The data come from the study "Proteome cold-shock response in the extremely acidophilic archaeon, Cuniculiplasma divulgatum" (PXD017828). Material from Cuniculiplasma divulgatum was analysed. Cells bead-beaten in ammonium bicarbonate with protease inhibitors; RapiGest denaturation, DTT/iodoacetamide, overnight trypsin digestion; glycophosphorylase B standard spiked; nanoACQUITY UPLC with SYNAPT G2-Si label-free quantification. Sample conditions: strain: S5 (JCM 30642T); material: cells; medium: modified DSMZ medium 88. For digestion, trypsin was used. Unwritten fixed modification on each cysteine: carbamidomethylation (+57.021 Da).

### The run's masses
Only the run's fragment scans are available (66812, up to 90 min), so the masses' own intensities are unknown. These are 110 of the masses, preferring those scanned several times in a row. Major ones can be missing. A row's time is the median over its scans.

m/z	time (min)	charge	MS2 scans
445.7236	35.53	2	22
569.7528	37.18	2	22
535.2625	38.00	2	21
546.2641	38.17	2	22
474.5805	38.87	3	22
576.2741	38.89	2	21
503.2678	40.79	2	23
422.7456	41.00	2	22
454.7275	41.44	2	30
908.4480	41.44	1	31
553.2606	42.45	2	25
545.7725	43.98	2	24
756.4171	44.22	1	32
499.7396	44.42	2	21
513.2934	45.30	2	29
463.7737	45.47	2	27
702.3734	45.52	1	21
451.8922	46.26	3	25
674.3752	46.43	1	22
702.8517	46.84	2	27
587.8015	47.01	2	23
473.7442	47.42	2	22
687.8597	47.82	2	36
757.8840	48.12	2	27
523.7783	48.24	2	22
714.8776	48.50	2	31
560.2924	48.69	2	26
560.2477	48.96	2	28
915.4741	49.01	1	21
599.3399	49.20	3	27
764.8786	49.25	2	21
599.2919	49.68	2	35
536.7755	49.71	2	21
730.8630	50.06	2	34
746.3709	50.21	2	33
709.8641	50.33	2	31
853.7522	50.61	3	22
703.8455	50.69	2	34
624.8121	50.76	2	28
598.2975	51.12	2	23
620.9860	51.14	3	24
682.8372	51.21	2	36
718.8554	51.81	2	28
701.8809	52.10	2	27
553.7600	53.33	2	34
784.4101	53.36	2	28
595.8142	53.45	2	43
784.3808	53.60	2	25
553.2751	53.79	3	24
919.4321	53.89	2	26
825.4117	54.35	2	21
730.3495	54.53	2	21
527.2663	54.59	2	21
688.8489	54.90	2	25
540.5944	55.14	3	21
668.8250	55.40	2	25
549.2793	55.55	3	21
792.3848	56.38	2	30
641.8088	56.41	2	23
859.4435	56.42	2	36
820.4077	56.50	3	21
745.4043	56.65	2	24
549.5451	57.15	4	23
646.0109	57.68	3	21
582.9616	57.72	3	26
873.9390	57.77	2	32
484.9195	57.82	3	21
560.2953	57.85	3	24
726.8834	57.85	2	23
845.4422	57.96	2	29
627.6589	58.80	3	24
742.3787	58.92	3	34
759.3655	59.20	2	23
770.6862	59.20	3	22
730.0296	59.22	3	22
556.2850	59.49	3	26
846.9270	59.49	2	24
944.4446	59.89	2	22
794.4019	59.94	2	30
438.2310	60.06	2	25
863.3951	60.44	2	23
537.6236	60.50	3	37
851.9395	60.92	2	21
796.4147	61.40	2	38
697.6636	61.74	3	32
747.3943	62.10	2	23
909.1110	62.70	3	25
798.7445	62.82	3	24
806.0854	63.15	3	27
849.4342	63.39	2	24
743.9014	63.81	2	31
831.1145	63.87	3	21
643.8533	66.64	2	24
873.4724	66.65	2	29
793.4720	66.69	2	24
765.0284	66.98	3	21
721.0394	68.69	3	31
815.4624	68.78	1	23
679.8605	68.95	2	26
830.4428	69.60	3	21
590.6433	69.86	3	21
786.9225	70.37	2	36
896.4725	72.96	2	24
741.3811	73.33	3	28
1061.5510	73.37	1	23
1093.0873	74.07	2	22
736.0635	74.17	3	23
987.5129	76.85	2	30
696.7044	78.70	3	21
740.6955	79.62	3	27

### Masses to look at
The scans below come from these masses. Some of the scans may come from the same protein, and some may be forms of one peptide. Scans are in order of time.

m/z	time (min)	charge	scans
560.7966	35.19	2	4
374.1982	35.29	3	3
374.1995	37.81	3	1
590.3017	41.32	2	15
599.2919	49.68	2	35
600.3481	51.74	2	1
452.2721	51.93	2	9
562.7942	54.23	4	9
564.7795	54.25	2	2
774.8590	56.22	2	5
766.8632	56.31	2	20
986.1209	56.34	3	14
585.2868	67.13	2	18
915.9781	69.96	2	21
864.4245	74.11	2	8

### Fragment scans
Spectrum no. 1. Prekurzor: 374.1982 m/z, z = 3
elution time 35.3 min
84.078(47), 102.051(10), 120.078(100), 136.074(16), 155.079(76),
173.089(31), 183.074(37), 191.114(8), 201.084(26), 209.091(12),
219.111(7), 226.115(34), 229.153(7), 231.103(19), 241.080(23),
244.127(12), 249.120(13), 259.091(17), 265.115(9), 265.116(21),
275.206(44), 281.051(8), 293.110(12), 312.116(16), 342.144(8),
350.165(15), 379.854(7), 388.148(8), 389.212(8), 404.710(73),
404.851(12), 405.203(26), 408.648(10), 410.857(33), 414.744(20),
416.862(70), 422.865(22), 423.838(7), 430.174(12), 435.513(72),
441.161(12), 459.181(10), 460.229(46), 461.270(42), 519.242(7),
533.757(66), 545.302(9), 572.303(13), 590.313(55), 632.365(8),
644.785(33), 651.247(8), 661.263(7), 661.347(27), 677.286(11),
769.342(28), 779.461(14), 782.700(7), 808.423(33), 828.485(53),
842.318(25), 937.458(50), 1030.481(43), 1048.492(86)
Peak assignments:
  828.485 y(7)
  265.116 a(2)
  414.744 y(7)^2+
  136.074 immonium Y
  244.127 y(4)-NH3^2+
  293.110 b(2)
  632.365 y(5)
  229.153 y(2)-NH3
Likeliest peptide: YEPVKEEVK 0.55
Source protein: peptidylprolyl isomerase (CPM_1476, A0A1N5VTK7), if the peptide is right

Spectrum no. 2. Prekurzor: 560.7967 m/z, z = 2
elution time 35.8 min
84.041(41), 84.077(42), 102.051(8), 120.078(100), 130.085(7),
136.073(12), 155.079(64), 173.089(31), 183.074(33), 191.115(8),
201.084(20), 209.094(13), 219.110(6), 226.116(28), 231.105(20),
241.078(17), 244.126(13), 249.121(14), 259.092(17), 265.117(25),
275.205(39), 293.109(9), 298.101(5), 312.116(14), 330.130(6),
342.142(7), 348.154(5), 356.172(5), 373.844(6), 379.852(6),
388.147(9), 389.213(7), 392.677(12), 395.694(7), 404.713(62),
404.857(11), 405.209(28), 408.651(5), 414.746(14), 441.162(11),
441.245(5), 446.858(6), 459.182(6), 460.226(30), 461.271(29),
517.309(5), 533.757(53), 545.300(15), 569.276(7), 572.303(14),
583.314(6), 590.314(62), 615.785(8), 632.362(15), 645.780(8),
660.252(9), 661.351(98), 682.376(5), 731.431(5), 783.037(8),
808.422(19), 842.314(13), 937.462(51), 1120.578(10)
Peak assignments:
  265.117 a(2)
  632.362 y(5)
  414.746 y(7)^2+
  244.126 y(4)-NH3^2+
  293.109 b(2)
  130.085 y(1)-NH3
  731.431 y(6)
Likeliest peptide: YEPVKEEVK 0.90
Source protein: peptidylprolyl isomerase (CPM_1476, A0A1N5VTK7)

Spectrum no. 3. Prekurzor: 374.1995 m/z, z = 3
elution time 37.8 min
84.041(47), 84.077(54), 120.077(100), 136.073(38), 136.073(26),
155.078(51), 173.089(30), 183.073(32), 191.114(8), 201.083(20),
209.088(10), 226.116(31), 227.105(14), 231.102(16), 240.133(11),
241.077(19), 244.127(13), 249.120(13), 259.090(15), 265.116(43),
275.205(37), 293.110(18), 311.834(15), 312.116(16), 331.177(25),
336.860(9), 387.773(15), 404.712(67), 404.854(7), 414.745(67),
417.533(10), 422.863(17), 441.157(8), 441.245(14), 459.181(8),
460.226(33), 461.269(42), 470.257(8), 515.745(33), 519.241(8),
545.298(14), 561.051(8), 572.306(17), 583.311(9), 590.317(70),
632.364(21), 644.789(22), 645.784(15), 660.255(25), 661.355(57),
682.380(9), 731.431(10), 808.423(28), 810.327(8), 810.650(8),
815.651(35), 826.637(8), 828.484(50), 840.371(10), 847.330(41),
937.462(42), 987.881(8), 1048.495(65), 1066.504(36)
Same neutral mass as scan 2, at another charge, but 2 min later. The peaks in common include that scan's b(2), y(5), y(6) and y(7)^2+.
Peak assignments:
  414.745 y(7)^2+
  828.484 y(7)
  265.116 a(2)
  136.073 immonium Y
  632.364 y(5)
  293.110 b(2)
  244.127 y(4)-NH3^2+
  731.431 y(6)
  470.257 y(8)-H2O^2+
Likeliest peptide: YEPVKEEVK 0.90
Source protein: peptidylprolyl isomerase (CPM_1476, A0A1N5VTK7)

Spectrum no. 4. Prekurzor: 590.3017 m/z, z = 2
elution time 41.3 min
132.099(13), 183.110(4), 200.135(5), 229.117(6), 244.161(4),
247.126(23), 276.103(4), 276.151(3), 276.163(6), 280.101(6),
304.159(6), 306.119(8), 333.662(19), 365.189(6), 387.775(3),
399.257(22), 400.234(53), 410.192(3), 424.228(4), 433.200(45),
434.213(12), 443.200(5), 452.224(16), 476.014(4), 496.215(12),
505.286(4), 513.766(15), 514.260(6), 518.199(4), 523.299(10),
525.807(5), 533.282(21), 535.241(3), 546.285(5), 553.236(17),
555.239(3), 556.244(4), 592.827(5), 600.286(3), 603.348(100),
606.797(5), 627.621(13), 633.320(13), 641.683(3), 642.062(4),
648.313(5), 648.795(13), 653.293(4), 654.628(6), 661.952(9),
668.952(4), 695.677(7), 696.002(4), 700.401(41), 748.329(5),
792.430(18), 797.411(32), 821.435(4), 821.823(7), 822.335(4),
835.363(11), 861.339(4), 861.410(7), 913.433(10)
Peak assignments:
  433.200 y(3)
  792.430 y(6)
  304.159 y(2)
  546.285 y(4)
  535.241 b(5)
Likeliest peptide: GSDKFVIEER 0.90
Source protein: peptidylprolyl isomerase (CPM_1476, A0A1N5VTK7)

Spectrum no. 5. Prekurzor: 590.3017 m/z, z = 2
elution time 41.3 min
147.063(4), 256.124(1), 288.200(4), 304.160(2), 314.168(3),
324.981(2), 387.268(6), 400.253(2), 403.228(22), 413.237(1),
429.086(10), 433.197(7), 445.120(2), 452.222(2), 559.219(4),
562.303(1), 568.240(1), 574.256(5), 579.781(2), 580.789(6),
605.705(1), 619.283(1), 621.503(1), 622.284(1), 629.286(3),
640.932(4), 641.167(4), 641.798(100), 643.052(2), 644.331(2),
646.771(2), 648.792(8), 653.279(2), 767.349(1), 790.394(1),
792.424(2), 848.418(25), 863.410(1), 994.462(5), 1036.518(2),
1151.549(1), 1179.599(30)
The same precursor as scan 4 and at about the same time. Shared peaks include that scan's y(2), y(3) and y(6).
Peak assignments:
  1179.599 precursor
  433.197 y(3)
  792.424 y(6)
  304.160 y(2)
Likeliest peptide: GSDKFVIEER 0.90
Source protein: peptidylprolyl isomerase (CPM_1476, A0A1N5VTK7)

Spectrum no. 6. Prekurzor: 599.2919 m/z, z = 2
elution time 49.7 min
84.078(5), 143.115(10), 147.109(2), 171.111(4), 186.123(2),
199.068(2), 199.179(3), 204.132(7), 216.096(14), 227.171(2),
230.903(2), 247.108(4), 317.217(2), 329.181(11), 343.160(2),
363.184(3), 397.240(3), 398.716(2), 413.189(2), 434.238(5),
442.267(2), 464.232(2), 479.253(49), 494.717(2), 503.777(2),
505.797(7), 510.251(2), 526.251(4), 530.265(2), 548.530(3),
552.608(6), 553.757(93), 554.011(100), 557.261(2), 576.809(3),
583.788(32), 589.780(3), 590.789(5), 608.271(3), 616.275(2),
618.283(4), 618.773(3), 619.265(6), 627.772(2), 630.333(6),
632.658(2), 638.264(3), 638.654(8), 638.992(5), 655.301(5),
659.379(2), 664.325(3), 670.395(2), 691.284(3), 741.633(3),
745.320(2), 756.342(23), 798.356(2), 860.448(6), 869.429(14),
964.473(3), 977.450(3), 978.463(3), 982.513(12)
Peak assignments: none made
Likeliest peptide: not identified
Seems to contain ions of: TNIITEYTDK, charge 2, m/z 599.30; its peaks: b(2) 216.096, b(3) 329.181, b(4) 442.267, y(4) 526.251, y(6) 756.342, y(7) 869.429, y(8) 982.513

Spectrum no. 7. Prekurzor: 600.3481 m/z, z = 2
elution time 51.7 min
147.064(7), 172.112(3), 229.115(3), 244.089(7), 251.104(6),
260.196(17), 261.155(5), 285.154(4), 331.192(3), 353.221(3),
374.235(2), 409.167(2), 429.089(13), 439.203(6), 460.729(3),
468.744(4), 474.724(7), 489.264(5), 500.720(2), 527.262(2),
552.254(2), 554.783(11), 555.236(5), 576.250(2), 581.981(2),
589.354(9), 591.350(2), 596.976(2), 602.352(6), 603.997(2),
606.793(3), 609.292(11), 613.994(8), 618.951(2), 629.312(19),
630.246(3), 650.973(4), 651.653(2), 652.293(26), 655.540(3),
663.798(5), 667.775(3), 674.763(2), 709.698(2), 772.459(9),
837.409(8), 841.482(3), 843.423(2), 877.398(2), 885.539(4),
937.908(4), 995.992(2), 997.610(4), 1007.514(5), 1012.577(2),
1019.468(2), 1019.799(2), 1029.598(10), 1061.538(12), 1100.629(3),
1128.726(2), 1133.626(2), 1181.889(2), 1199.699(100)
Peak assignments:
  1199.699 precursor
  1029.598 y(11)
  772.459 y(8)
  602.352 y(6)
  489.264 y(5)
  885.539 y(9)
  997.610 b(11)
  1100.629 y(12)
  331.192 y(3)
  591.350 precursor-H2O^2+
  1012.577 y(11)-NH3
Likeliest peptide: VAGSLGLLGTKPS 0.90
Source protein: Pyruvate dehydrogenase (Quinone) (CPM_0467, A0A1N5T8D9)

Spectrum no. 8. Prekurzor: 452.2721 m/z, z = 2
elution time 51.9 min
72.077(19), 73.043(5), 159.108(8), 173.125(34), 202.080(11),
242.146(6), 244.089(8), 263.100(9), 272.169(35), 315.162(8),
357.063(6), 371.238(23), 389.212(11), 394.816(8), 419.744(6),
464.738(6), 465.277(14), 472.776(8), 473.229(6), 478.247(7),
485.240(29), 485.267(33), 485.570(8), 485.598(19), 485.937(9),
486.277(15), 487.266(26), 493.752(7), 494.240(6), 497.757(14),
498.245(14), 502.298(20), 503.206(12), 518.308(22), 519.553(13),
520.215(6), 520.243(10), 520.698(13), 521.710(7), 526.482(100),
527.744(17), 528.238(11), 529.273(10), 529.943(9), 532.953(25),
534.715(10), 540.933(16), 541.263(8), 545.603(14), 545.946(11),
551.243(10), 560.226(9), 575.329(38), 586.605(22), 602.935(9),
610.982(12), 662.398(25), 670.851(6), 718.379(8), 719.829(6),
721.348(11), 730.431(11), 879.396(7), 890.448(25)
Peak assignments:
  485.267 b(4)-NH3
  662.398 y(5)
  502.298 b(4)
  389.212 b(3)
  242.146 b(2)
Likeliest peptide: IQFIQVR 0.80
Source protein: Pyruvate dehydrogenase (Quinone) (CPM_0467, A0A1N5T8D9), if the peptide is right

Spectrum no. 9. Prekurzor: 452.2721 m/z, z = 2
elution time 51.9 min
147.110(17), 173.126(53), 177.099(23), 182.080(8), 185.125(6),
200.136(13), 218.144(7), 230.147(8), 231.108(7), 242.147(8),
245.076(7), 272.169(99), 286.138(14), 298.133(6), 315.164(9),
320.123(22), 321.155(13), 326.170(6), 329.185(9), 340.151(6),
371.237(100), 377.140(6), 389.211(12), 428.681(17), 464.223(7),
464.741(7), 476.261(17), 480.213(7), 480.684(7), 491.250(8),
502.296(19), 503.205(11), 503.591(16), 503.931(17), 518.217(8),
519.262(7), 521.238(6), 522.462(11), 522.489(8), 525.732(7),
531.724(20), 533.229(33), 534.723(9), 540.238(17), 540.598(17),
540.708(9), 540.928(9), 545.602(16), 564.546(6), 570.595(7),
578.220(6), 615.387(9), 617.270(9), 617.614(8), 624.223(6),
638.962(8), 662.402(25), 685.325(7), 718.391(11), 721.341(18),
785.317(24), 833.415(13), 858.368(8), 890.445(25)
Peak assignments: none made
Likeliest peptide: not identified

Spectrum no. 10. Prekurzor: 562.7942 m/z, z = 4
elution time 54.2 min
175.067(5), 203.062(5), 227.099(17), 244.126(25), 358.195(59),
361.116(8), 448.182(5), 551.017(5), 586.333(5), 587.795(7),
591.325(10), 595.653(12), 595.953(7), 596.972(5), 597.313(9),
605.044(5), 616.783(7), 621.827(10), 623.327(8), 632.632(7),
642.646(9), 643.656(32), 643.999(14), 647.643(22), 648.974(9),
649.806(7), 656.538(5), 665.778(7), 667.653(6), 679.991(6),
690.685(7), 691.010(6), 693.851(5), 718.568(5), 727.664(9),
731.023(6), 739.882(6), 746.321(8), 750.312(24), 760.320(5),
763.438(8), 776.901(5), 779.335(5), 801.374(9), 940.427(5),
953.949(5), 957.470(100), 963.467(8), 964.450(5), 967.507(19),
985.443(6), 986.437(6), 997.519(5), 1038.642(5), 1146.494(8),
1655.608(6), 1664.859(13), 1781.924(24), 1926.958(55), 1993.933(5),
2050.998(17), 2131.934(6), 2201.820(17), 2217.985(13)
Peak assignments:
  760.320 b(6)
Likeliest peptide: KEHYDSGLIHPESVPAIISR 0.30
Source protein: Pyruvate dehydrogenase (Quinone) (CPM_0467, A0A1N5T8D9), if the peptide is right

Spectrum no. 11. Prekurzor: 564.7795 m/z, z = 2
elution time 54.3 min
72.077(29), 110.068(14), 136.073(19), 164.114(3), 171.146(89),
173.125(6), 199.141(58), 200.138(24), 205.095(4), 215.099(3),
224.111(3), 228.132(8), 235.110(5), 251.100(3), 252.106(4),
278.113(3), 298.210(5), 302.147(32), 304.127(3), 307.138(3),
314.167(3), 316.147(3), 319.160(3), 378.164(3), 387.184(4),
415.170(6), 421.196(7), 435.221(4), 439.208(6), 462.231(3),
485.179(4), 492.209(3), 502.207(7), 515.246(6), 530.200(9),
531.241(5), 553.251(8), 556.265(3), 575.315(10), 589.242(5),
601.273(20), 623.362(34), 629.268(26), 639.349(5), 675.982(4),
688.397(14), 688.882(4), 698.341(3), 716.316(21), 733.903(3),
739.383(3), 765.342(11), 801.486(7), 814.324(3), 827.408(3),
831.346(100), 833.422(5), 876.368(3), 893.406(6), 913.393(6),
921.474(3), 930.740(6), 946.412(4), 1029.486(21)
Peak assignments:
  831.346 y(6)
  171.146 a(2)
  199.141 b(2)
  302.147 y(2)
  716.316 y(5)
  1029.486 y(8)
  136.073 immonium Y
  530.200 internal DYNH
  553.251 y(4)
  421.196 y(3)-H2O
  439.208 y(3)
  913.393 y(7)-NH3
  415.170 internal YNH
  515.246 y(8)^2+
  298.210 b(3)
  205.095 y(1)
  827.408 b(7)
  814.324 y(6)-NH3
  492.209 internal VDYN
  556.265 precursor-NH3^2+
  278.113 internal YN
  378.164 internal VDY
Likeliest peptide: VVVDYNHPW 0.99
Source protein: peptidylprolyl isomerase (CPM_1476, A0A1N5VTK7)

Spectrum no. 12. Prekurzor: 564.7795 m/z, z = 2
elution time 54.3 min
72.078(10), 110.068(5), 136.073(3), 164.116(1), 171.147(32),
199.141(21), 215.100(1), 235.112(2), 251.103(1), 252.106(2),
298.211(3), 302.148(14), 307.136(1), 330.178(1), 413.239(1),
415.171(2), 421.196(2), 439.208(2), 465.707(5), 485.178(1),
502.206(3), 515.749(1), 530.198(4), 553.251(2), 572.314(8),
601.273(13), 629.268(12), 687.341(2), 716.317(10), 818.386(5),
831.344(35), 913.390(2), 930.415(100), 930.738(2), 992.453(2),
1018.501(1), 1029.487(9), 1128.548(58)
Same precursor as scan 11 and at about the same time. Recurring here: scan 11's b(2), b(3), y(2), y(3), y(4), y(5), y(6) and y(8).
Peak assignments:
  930.415 y(7)
  1128.548 precursor
  831.344 y(6)
  171.147 a(2)
  199.141 b(2)
  302.148 y(2)
  716.317 y(5)
  1029.487 y(8)
  110.068 immonium H
  465.707 y(7)^2+
  530.198 internal DYNH
  136.073 immonium Y
  298.211 b(3)
  553.251 y(4)
  439.208 y(3)
  913.390 y(7)-NH3
  421.196 y(3)-H2O
  415.171 internal YNH
  413.239 b(4)
Likeliest peptide: VVVDYNHPW 0.99
Source protein: peptidylprolyl isomerase (CPM_1476, A0A1N5VTK7)

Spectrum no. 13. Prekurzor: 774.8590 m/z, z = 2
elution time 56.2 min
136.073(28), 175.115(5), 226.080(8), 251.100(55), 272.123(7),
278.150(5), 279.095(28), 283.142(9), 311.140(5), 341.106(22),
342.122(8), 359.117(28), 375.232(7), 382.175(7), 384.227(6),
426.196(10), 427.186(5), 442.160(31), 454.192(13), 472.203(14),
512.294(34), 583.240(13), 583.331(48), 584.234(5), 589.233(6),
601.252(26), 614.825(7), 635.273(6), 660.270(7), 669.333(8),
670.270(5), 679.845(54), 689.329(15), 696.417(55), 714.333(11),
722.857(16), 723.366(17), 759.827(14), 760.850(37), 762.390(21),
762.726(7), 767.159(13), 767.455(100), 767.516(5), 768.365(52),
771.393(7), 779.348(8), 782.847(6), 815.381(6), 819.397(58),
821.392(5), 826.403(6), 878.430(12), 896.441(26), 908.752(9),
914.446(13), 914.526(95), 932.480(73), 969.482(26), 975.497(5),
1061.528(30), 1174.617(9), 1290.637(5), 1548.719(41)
Peak assignments:
  1548.719 precursor
  359.117 b(3)
  896.441 b(8)-H2O
  601.252 b(5)
  341.106 b(3)-H2O
  472.203 b(4)
  914.446 b(8)
  583.240 b(5)-H2O
  454.192 b(4)-H2O
  714.333 b(6)
  226.080 b(2)-H2O
  771.393 y(7)-CH4SO
  635.273 y(5)
  815.381 b(7)
Likeliest peptide: ENDLEITVPEDM(+15.99)K 0.90
Source protein: peptidylprolyl isomerase (CPM_1476, A0A1N5VTK7)

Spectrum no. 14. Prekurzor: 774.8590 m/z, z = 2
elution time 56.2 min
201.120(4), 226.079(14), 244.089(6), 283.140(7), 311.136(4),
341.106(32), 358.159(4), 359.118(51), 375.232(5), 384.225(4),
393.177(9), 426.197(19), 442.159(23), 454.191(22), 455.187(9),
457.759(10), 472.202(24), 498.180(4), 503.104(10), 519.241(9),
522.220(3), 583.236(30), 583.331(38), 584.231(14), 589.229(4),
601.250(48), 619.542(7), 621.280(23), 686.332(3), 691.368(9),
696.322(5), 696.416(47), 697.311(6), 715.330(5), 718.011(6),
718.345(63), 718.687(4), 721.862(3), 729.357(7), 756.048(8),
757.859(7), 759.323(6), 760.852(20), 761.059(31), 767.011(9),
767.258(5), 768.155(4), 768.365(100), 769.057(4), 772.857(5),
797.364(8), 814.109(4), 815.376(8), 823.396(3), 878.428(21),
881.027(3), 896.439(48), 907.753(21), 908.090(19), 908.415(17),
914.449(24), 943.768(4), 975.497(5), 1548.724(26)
Same precursor as scan 13 and at about the same time. Shared peaks include that scan's b(3), b(4), b(5), b(7) and b(8).
Peak assignments:
  359.118 b(3)
  896.439 b(8)-H2O
  601.250 b(5)
  341.106 b(3)-H2O
  583.236 b(5)-H2O
  472.202 b(4)
  914.449 b(8)
  454.191 b(4)-H2O
  584.231 b(5)-NH3
  226.079 b(2)-H2O
  815.376 b(7)
  797.364 b(7)-H2O
  244.089 b(2)
  697.311 b(6)-NH3
  696.322 b(6)-H2O
  358.159 internal DLE
Likeliest peptide: ENDLEITVPEDM(+15.99)K 0.65; alternatively ENDLEITVP(+15.99)EDMK 0.35
Source protein: peptidylprolyl isomerase (CPM_1476, A0A1N5VTK7)

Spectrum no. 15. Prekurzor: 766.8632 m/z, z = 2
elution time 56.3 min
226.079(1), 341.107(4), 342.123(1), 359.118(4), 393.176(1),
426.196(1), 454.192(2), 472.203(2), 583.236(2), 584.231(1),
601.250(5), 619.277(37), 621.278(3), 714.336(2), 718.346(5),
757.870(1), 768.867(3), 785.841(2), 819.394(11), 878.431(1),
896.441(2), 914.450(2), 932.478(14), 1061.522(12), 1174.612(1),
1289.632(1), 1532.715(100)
Relative to scan 13, the neutral mass is about 15.99 Da lighter. The peaks in common include that scan's b(3), b(4), b(5), b(6) and b(8). Moved by the same mass: that scan's y(5) to 619.277.
Peak assignments:
  1532.715 precursor
  619.277 y(5)
  932.478 y(8)
  1061.522 y(9)
  819.394 y(7)
  601.250 b(5)
  718.346 y(6)
  359.118 b(3)
  341.107 b(3)-H2O
  583.236 b(5)-H2O
  896.441 b(8)-H2O
  914.450 b(8)
  714.336 b(6)
  472.203 b(4)
  454.192 b(4)-H2O
  1289.632 y(11)
  1174.612 y(10)
Likeliest peptide: ENDLEITVPEDMK 0.99
Source protein: peptidylprolyl isomerase (CPM_1476, A0A1N5VTK7)

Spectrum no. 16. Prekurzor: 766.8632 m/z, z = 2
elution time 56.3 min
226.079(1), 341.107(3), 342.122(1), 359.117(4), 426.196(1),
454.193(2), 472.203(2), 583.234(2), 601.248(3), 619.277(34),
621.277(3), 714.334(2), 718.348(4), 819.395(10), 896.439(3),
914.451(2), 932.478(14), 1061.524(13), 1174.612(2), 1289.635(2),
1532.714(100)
Same precursor as scan 15 and at about the same time. The peaks in common include that scan's b(8), y(5), y(6), y(7), y(8), y(9), y(10) and y(11).
Peak assignments:
  1532.714 precursor
  619.277 y(5)
  932.478 y(8)
  1061.524 y(9)
  819.395 y(7)
  718.348 y(6)
  359.117 b(3)
  601.248 b(5)
  896.439 b(8)-H2O
  341.107 b(3)-H2O
  472.203 b(4)
  914.451 b(8)
  1289.635 y(11)
  583.234 b(5)-H2O
  1174.612 y(10)
  714.334 b(6)
  454.193 b(4)-H2O
Likeliest peptide: ENDLEITVPEDMK 0.99
Source protein: peptidylprolyl isomerase (CPM_1476, A0A1N5VTK7)

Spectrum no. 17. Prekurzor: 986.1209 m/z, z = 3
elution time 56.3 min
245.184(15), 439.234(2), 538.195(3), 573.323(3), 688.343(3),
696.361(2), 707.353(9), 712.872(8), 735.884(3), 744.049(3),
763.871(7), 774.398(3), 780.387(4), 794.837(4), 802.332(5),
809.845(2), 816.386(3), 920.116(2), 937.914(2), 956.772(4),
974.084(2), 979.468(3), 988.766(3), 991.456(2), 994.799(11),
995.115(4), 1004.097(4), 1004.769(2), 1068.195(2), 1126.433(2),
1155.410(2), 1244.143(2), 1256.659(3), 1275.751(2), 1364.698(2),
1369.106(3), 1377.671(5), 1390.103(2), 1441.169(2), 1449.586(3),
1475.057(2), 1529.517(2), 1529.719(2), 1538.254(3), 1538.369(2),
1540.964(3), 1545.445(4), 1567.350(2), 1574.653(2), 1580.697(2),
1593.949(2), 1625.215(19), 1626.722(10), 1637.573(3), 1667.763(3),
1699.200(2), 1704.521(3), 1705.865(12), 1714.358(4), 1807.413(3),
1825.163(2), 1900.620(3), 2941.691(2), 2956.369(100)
Peak assignments:
  1377.671 y(12)
  979.468 y(8)
  573.323 y(5)
  688.343 y(6)
  991.456 b(8)
  439.234 b(4)-H2O
Likeliest peptide: LQSQYNEQLMEQSPETAQYDPDLTK 0.60
Source protein: Pyruvate dehydrogenase (Quinone) (CPM_0467, A0A1N5T8D9), if the peptide is right

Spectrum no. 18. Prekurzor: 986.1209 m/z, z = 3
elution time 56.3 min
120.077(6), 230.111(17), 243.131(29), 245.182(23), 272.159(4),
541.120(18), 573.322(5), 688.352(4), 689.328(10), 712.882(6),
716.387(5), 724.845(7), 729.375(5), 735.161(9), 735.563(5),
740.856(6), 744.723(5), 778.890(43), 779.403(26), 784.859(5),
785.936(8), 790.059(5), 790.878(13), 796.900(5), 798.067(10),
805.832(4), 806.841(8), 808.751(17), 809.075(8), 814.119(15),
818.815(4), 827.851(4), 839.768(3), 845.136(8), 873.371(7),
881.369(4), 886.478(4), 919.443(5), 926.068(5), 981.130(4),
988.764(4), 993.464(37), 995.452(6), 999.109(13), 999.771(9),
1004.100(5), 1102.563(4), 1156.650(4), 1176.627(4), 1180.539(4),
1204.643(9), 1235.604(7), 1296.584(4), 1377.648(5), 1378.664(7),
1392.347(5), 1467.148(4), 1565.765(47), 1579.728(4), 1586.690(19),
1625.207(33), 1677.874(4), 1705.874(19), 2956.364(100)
Peak assignments:
  689.328 y(12)^2+
  1377.648 y(12)
  573.322 y(5)
  688.352 y(6)
Likeliest peptide: LQSQYNEQLMEQSPETAQYDPDLTK 0.60
Source protein: Pyruvate dehydrogenase (Quinone) (CPM_0467, A0A1N5T8D9), if the peptide is right

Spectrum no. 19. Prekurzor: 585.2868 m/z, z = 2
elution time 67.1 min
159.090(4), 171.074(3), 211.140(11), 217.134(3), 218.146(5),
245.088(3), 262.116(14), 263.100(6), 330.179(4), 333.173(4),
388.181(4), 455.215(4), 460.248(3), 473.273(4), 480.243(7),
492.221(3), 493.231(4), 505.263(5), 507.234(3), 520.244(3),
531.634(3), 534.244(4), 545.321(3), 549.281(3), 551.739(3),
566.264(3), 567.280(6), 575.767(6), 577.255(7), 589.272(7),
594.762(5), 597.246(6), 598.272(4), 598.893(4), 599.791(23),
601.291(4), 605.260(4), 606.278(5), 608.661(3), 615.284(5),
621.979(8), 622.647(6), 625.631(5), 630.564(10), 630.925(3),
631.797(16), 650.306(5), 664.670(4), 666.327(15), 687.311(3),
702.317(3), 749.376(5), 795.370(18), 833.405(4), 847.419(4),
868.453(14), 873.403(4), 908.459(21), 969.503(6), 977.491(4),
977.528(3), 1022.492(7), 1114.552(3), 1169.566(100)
Peak assignments:
  1169.566 precursor
  908.459 y(7)
  795.370 y(6)
  666.327 y(5)
  262.116 b(2)
  480.243 y(4)
  1022.492 y(8)
  218.146 y(2)
  333.173 y(3)
  159.090 immonium W
  245.088 b(2)-NH3
Likeliest peptide: FNIEWFDAK 0.99
Source protein: peptidylprolyl isomerase (CPM_1476, A0A1N5VTK7)

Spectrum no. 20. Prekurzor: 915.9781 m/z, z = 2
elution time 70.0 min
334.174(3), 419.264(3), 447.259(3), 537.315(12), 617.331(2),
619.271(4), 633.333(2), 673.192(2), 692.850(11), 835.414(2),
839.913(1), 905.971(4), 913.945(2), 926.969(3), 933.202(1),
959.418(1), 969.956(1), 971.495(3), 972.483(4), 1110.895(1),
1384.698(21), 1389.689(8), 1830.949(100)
Peak assignments:
  1830.949 precursor
  1384.698 y(13)
  692.850 y(13)^2+
  447.259 b(4)
  334.174 b(3)
  419.264 a(4)
Likeliest peptide: IYGIPGDSLNPVMDAIR 0.50
Source protein: Pyruvate dehydrogenase (Quinone) (CPM_0467, A0A1N5T8D9), if the peptide is right

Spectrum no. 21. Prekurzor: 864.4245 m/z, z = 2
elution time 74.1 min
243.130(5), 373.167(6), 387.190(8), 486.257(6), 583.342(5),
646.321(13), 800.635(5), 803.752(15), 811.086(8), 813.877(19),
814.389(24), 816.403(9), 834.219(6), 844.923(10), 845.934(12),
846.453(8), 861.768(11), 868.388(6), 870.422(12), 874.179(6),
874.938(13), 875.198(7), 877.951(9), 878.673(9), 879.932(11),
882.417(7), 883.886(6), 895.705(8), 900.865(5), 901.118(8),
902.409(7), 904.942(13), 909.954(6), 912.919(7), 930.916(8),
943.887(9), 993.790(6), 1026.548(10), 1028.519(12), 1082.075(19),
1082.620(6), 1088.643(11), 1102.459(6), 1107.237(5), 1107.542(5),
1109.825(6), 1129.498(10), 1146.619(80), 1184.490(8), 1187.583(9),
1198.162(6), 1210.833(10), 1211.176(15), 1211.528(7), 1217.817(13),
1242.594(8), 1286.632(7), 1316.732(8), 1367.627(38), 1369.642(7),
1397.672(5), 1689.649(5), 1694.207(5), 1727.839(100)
Peak assignments:
  1727.839 precursor
  1129.498 y(9)
  1242.594 y(10)
  486.257 b(5)
  373.167 b(4)
Likeliest peptide: SDIGIICDTMTFLNK 0.60
Source protein: Pyruvate dehydrogenase (Quinone) (CPM_0467, A0A1N5T8D9), if the peptide is right

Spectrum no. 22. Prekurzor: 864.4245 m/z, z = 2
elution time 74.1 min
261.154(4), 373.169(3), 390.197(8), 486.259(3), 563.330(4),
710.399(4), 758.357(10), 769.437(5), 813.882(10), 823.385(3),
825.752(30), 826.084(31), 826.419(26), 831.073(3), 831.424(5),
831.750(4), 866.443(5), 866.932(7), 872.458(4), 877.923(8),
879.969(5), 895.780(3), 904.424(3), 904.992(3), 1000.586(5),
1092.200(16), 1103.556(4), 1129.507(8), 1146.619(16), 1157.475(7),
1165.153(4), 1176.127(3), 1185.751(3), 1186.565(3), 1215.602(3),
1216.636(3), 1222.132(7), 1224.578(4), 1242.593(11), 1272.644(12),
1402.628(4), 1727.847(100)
Peak assignments:
  1727.847 precursor
  1242.593 y(10)
  1129.507 y(9)
  1224.578 y(10)-H2O
  261.154 y(2)
  373.169 b(4)
  486.259 b(5)
Likeliest peptide: SDIGIICDTMTFLNK 0.90
Source protein: Pyruvate dehydrogenase (Quinone) (CPM_0467, A0A1N5T8D9)

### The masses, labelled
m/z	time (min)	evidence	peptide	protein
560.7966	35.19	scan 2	YEPVKEEVK	peptidylprolyl isomerase (A0A1N5VTK7)
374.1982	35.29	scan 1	YEPVKEEVK (uncertain)	peptidylprolyl isomerase (A0A1N5VTK7), if the peptide is right
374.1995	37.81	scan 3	YEPVKEEVK	peptidylprolyl isomerase (A0A1N5VTK7)
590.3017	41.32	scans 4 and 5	GSDKFVIEER	peptidylprolyl isomerase (A0A1N5VTK7)
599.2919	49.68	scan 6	unlabelled	-
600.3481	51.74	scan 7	VAGSLGLLGTKPS	Pyruvate dehydrogenase (Quinone) (A0A1N5T8D9)
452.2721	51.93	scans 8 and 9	IQFIQVR (uncertain)	Pyruvate dehydrogenase (Quinone) (A0A1N5T8D9), if the peptide is right
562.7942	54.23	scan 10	KEHYDSGLIHPESVPAIISR (only a guess)	Pyruvate dehydrogenase (Quinone) (A0A1N5T8D9), if the peptide is right
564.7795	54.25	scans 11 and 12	VVVDYNHPW	peptidylprolyl isomerase (A0A1N5VTK7)
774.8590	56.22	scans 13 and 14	ENDLEITVPEDM(+15.99)K	peptidylprolyl isomerase (A0A1N5VTK7)
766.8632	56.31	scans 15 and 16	ENDLEITVPEDMK	peptidylprolyl isomerase (A0A1N5VTK7)
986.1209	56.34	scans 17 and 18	LQSQYNEQLMEQSPETAQYDPDLTK (uncertain)	Pyruvate dehydrogenase (Quinone) (A0A1N5T8D9), if the peptide is right
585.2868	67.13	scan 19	FNIEWFDAK	peptidylprolyl isomerase (A0A1N5VTK7)
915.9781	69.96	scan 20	IYGIPGDSLNPVMDAIR (only a guess)	Pyruvate dehydrogenase (Quinone) (A0A1N5T8D9), if the peptide is right
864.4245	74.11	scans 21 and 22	SDIGIICDTMTFLNK	Pyruvate dehydrogenase (Quinone) (A0A1N5T8D9)

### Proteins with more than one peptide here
- Scans 2, 3, 4, 5, 11, 12, 13, 14, 15, 16 and 19: 5 peptides of peptidylprolyl isomerase (CPM_1476, A0A1N5VTK7). These scans cover residues 127-135, 168-199 and 221-229 of its 254 residues. Scan 1 may belong here too.
- Scans 7 and 22: 2 peptides of Pyruvate dehydrogenase (Quinone) (CPM_0467, A0A1N5T8D9). These scans cover residues 244-256 and 301-315 of its 550 residues. Scans 8, 10, 17, 18, 20 and 21 may belong here too.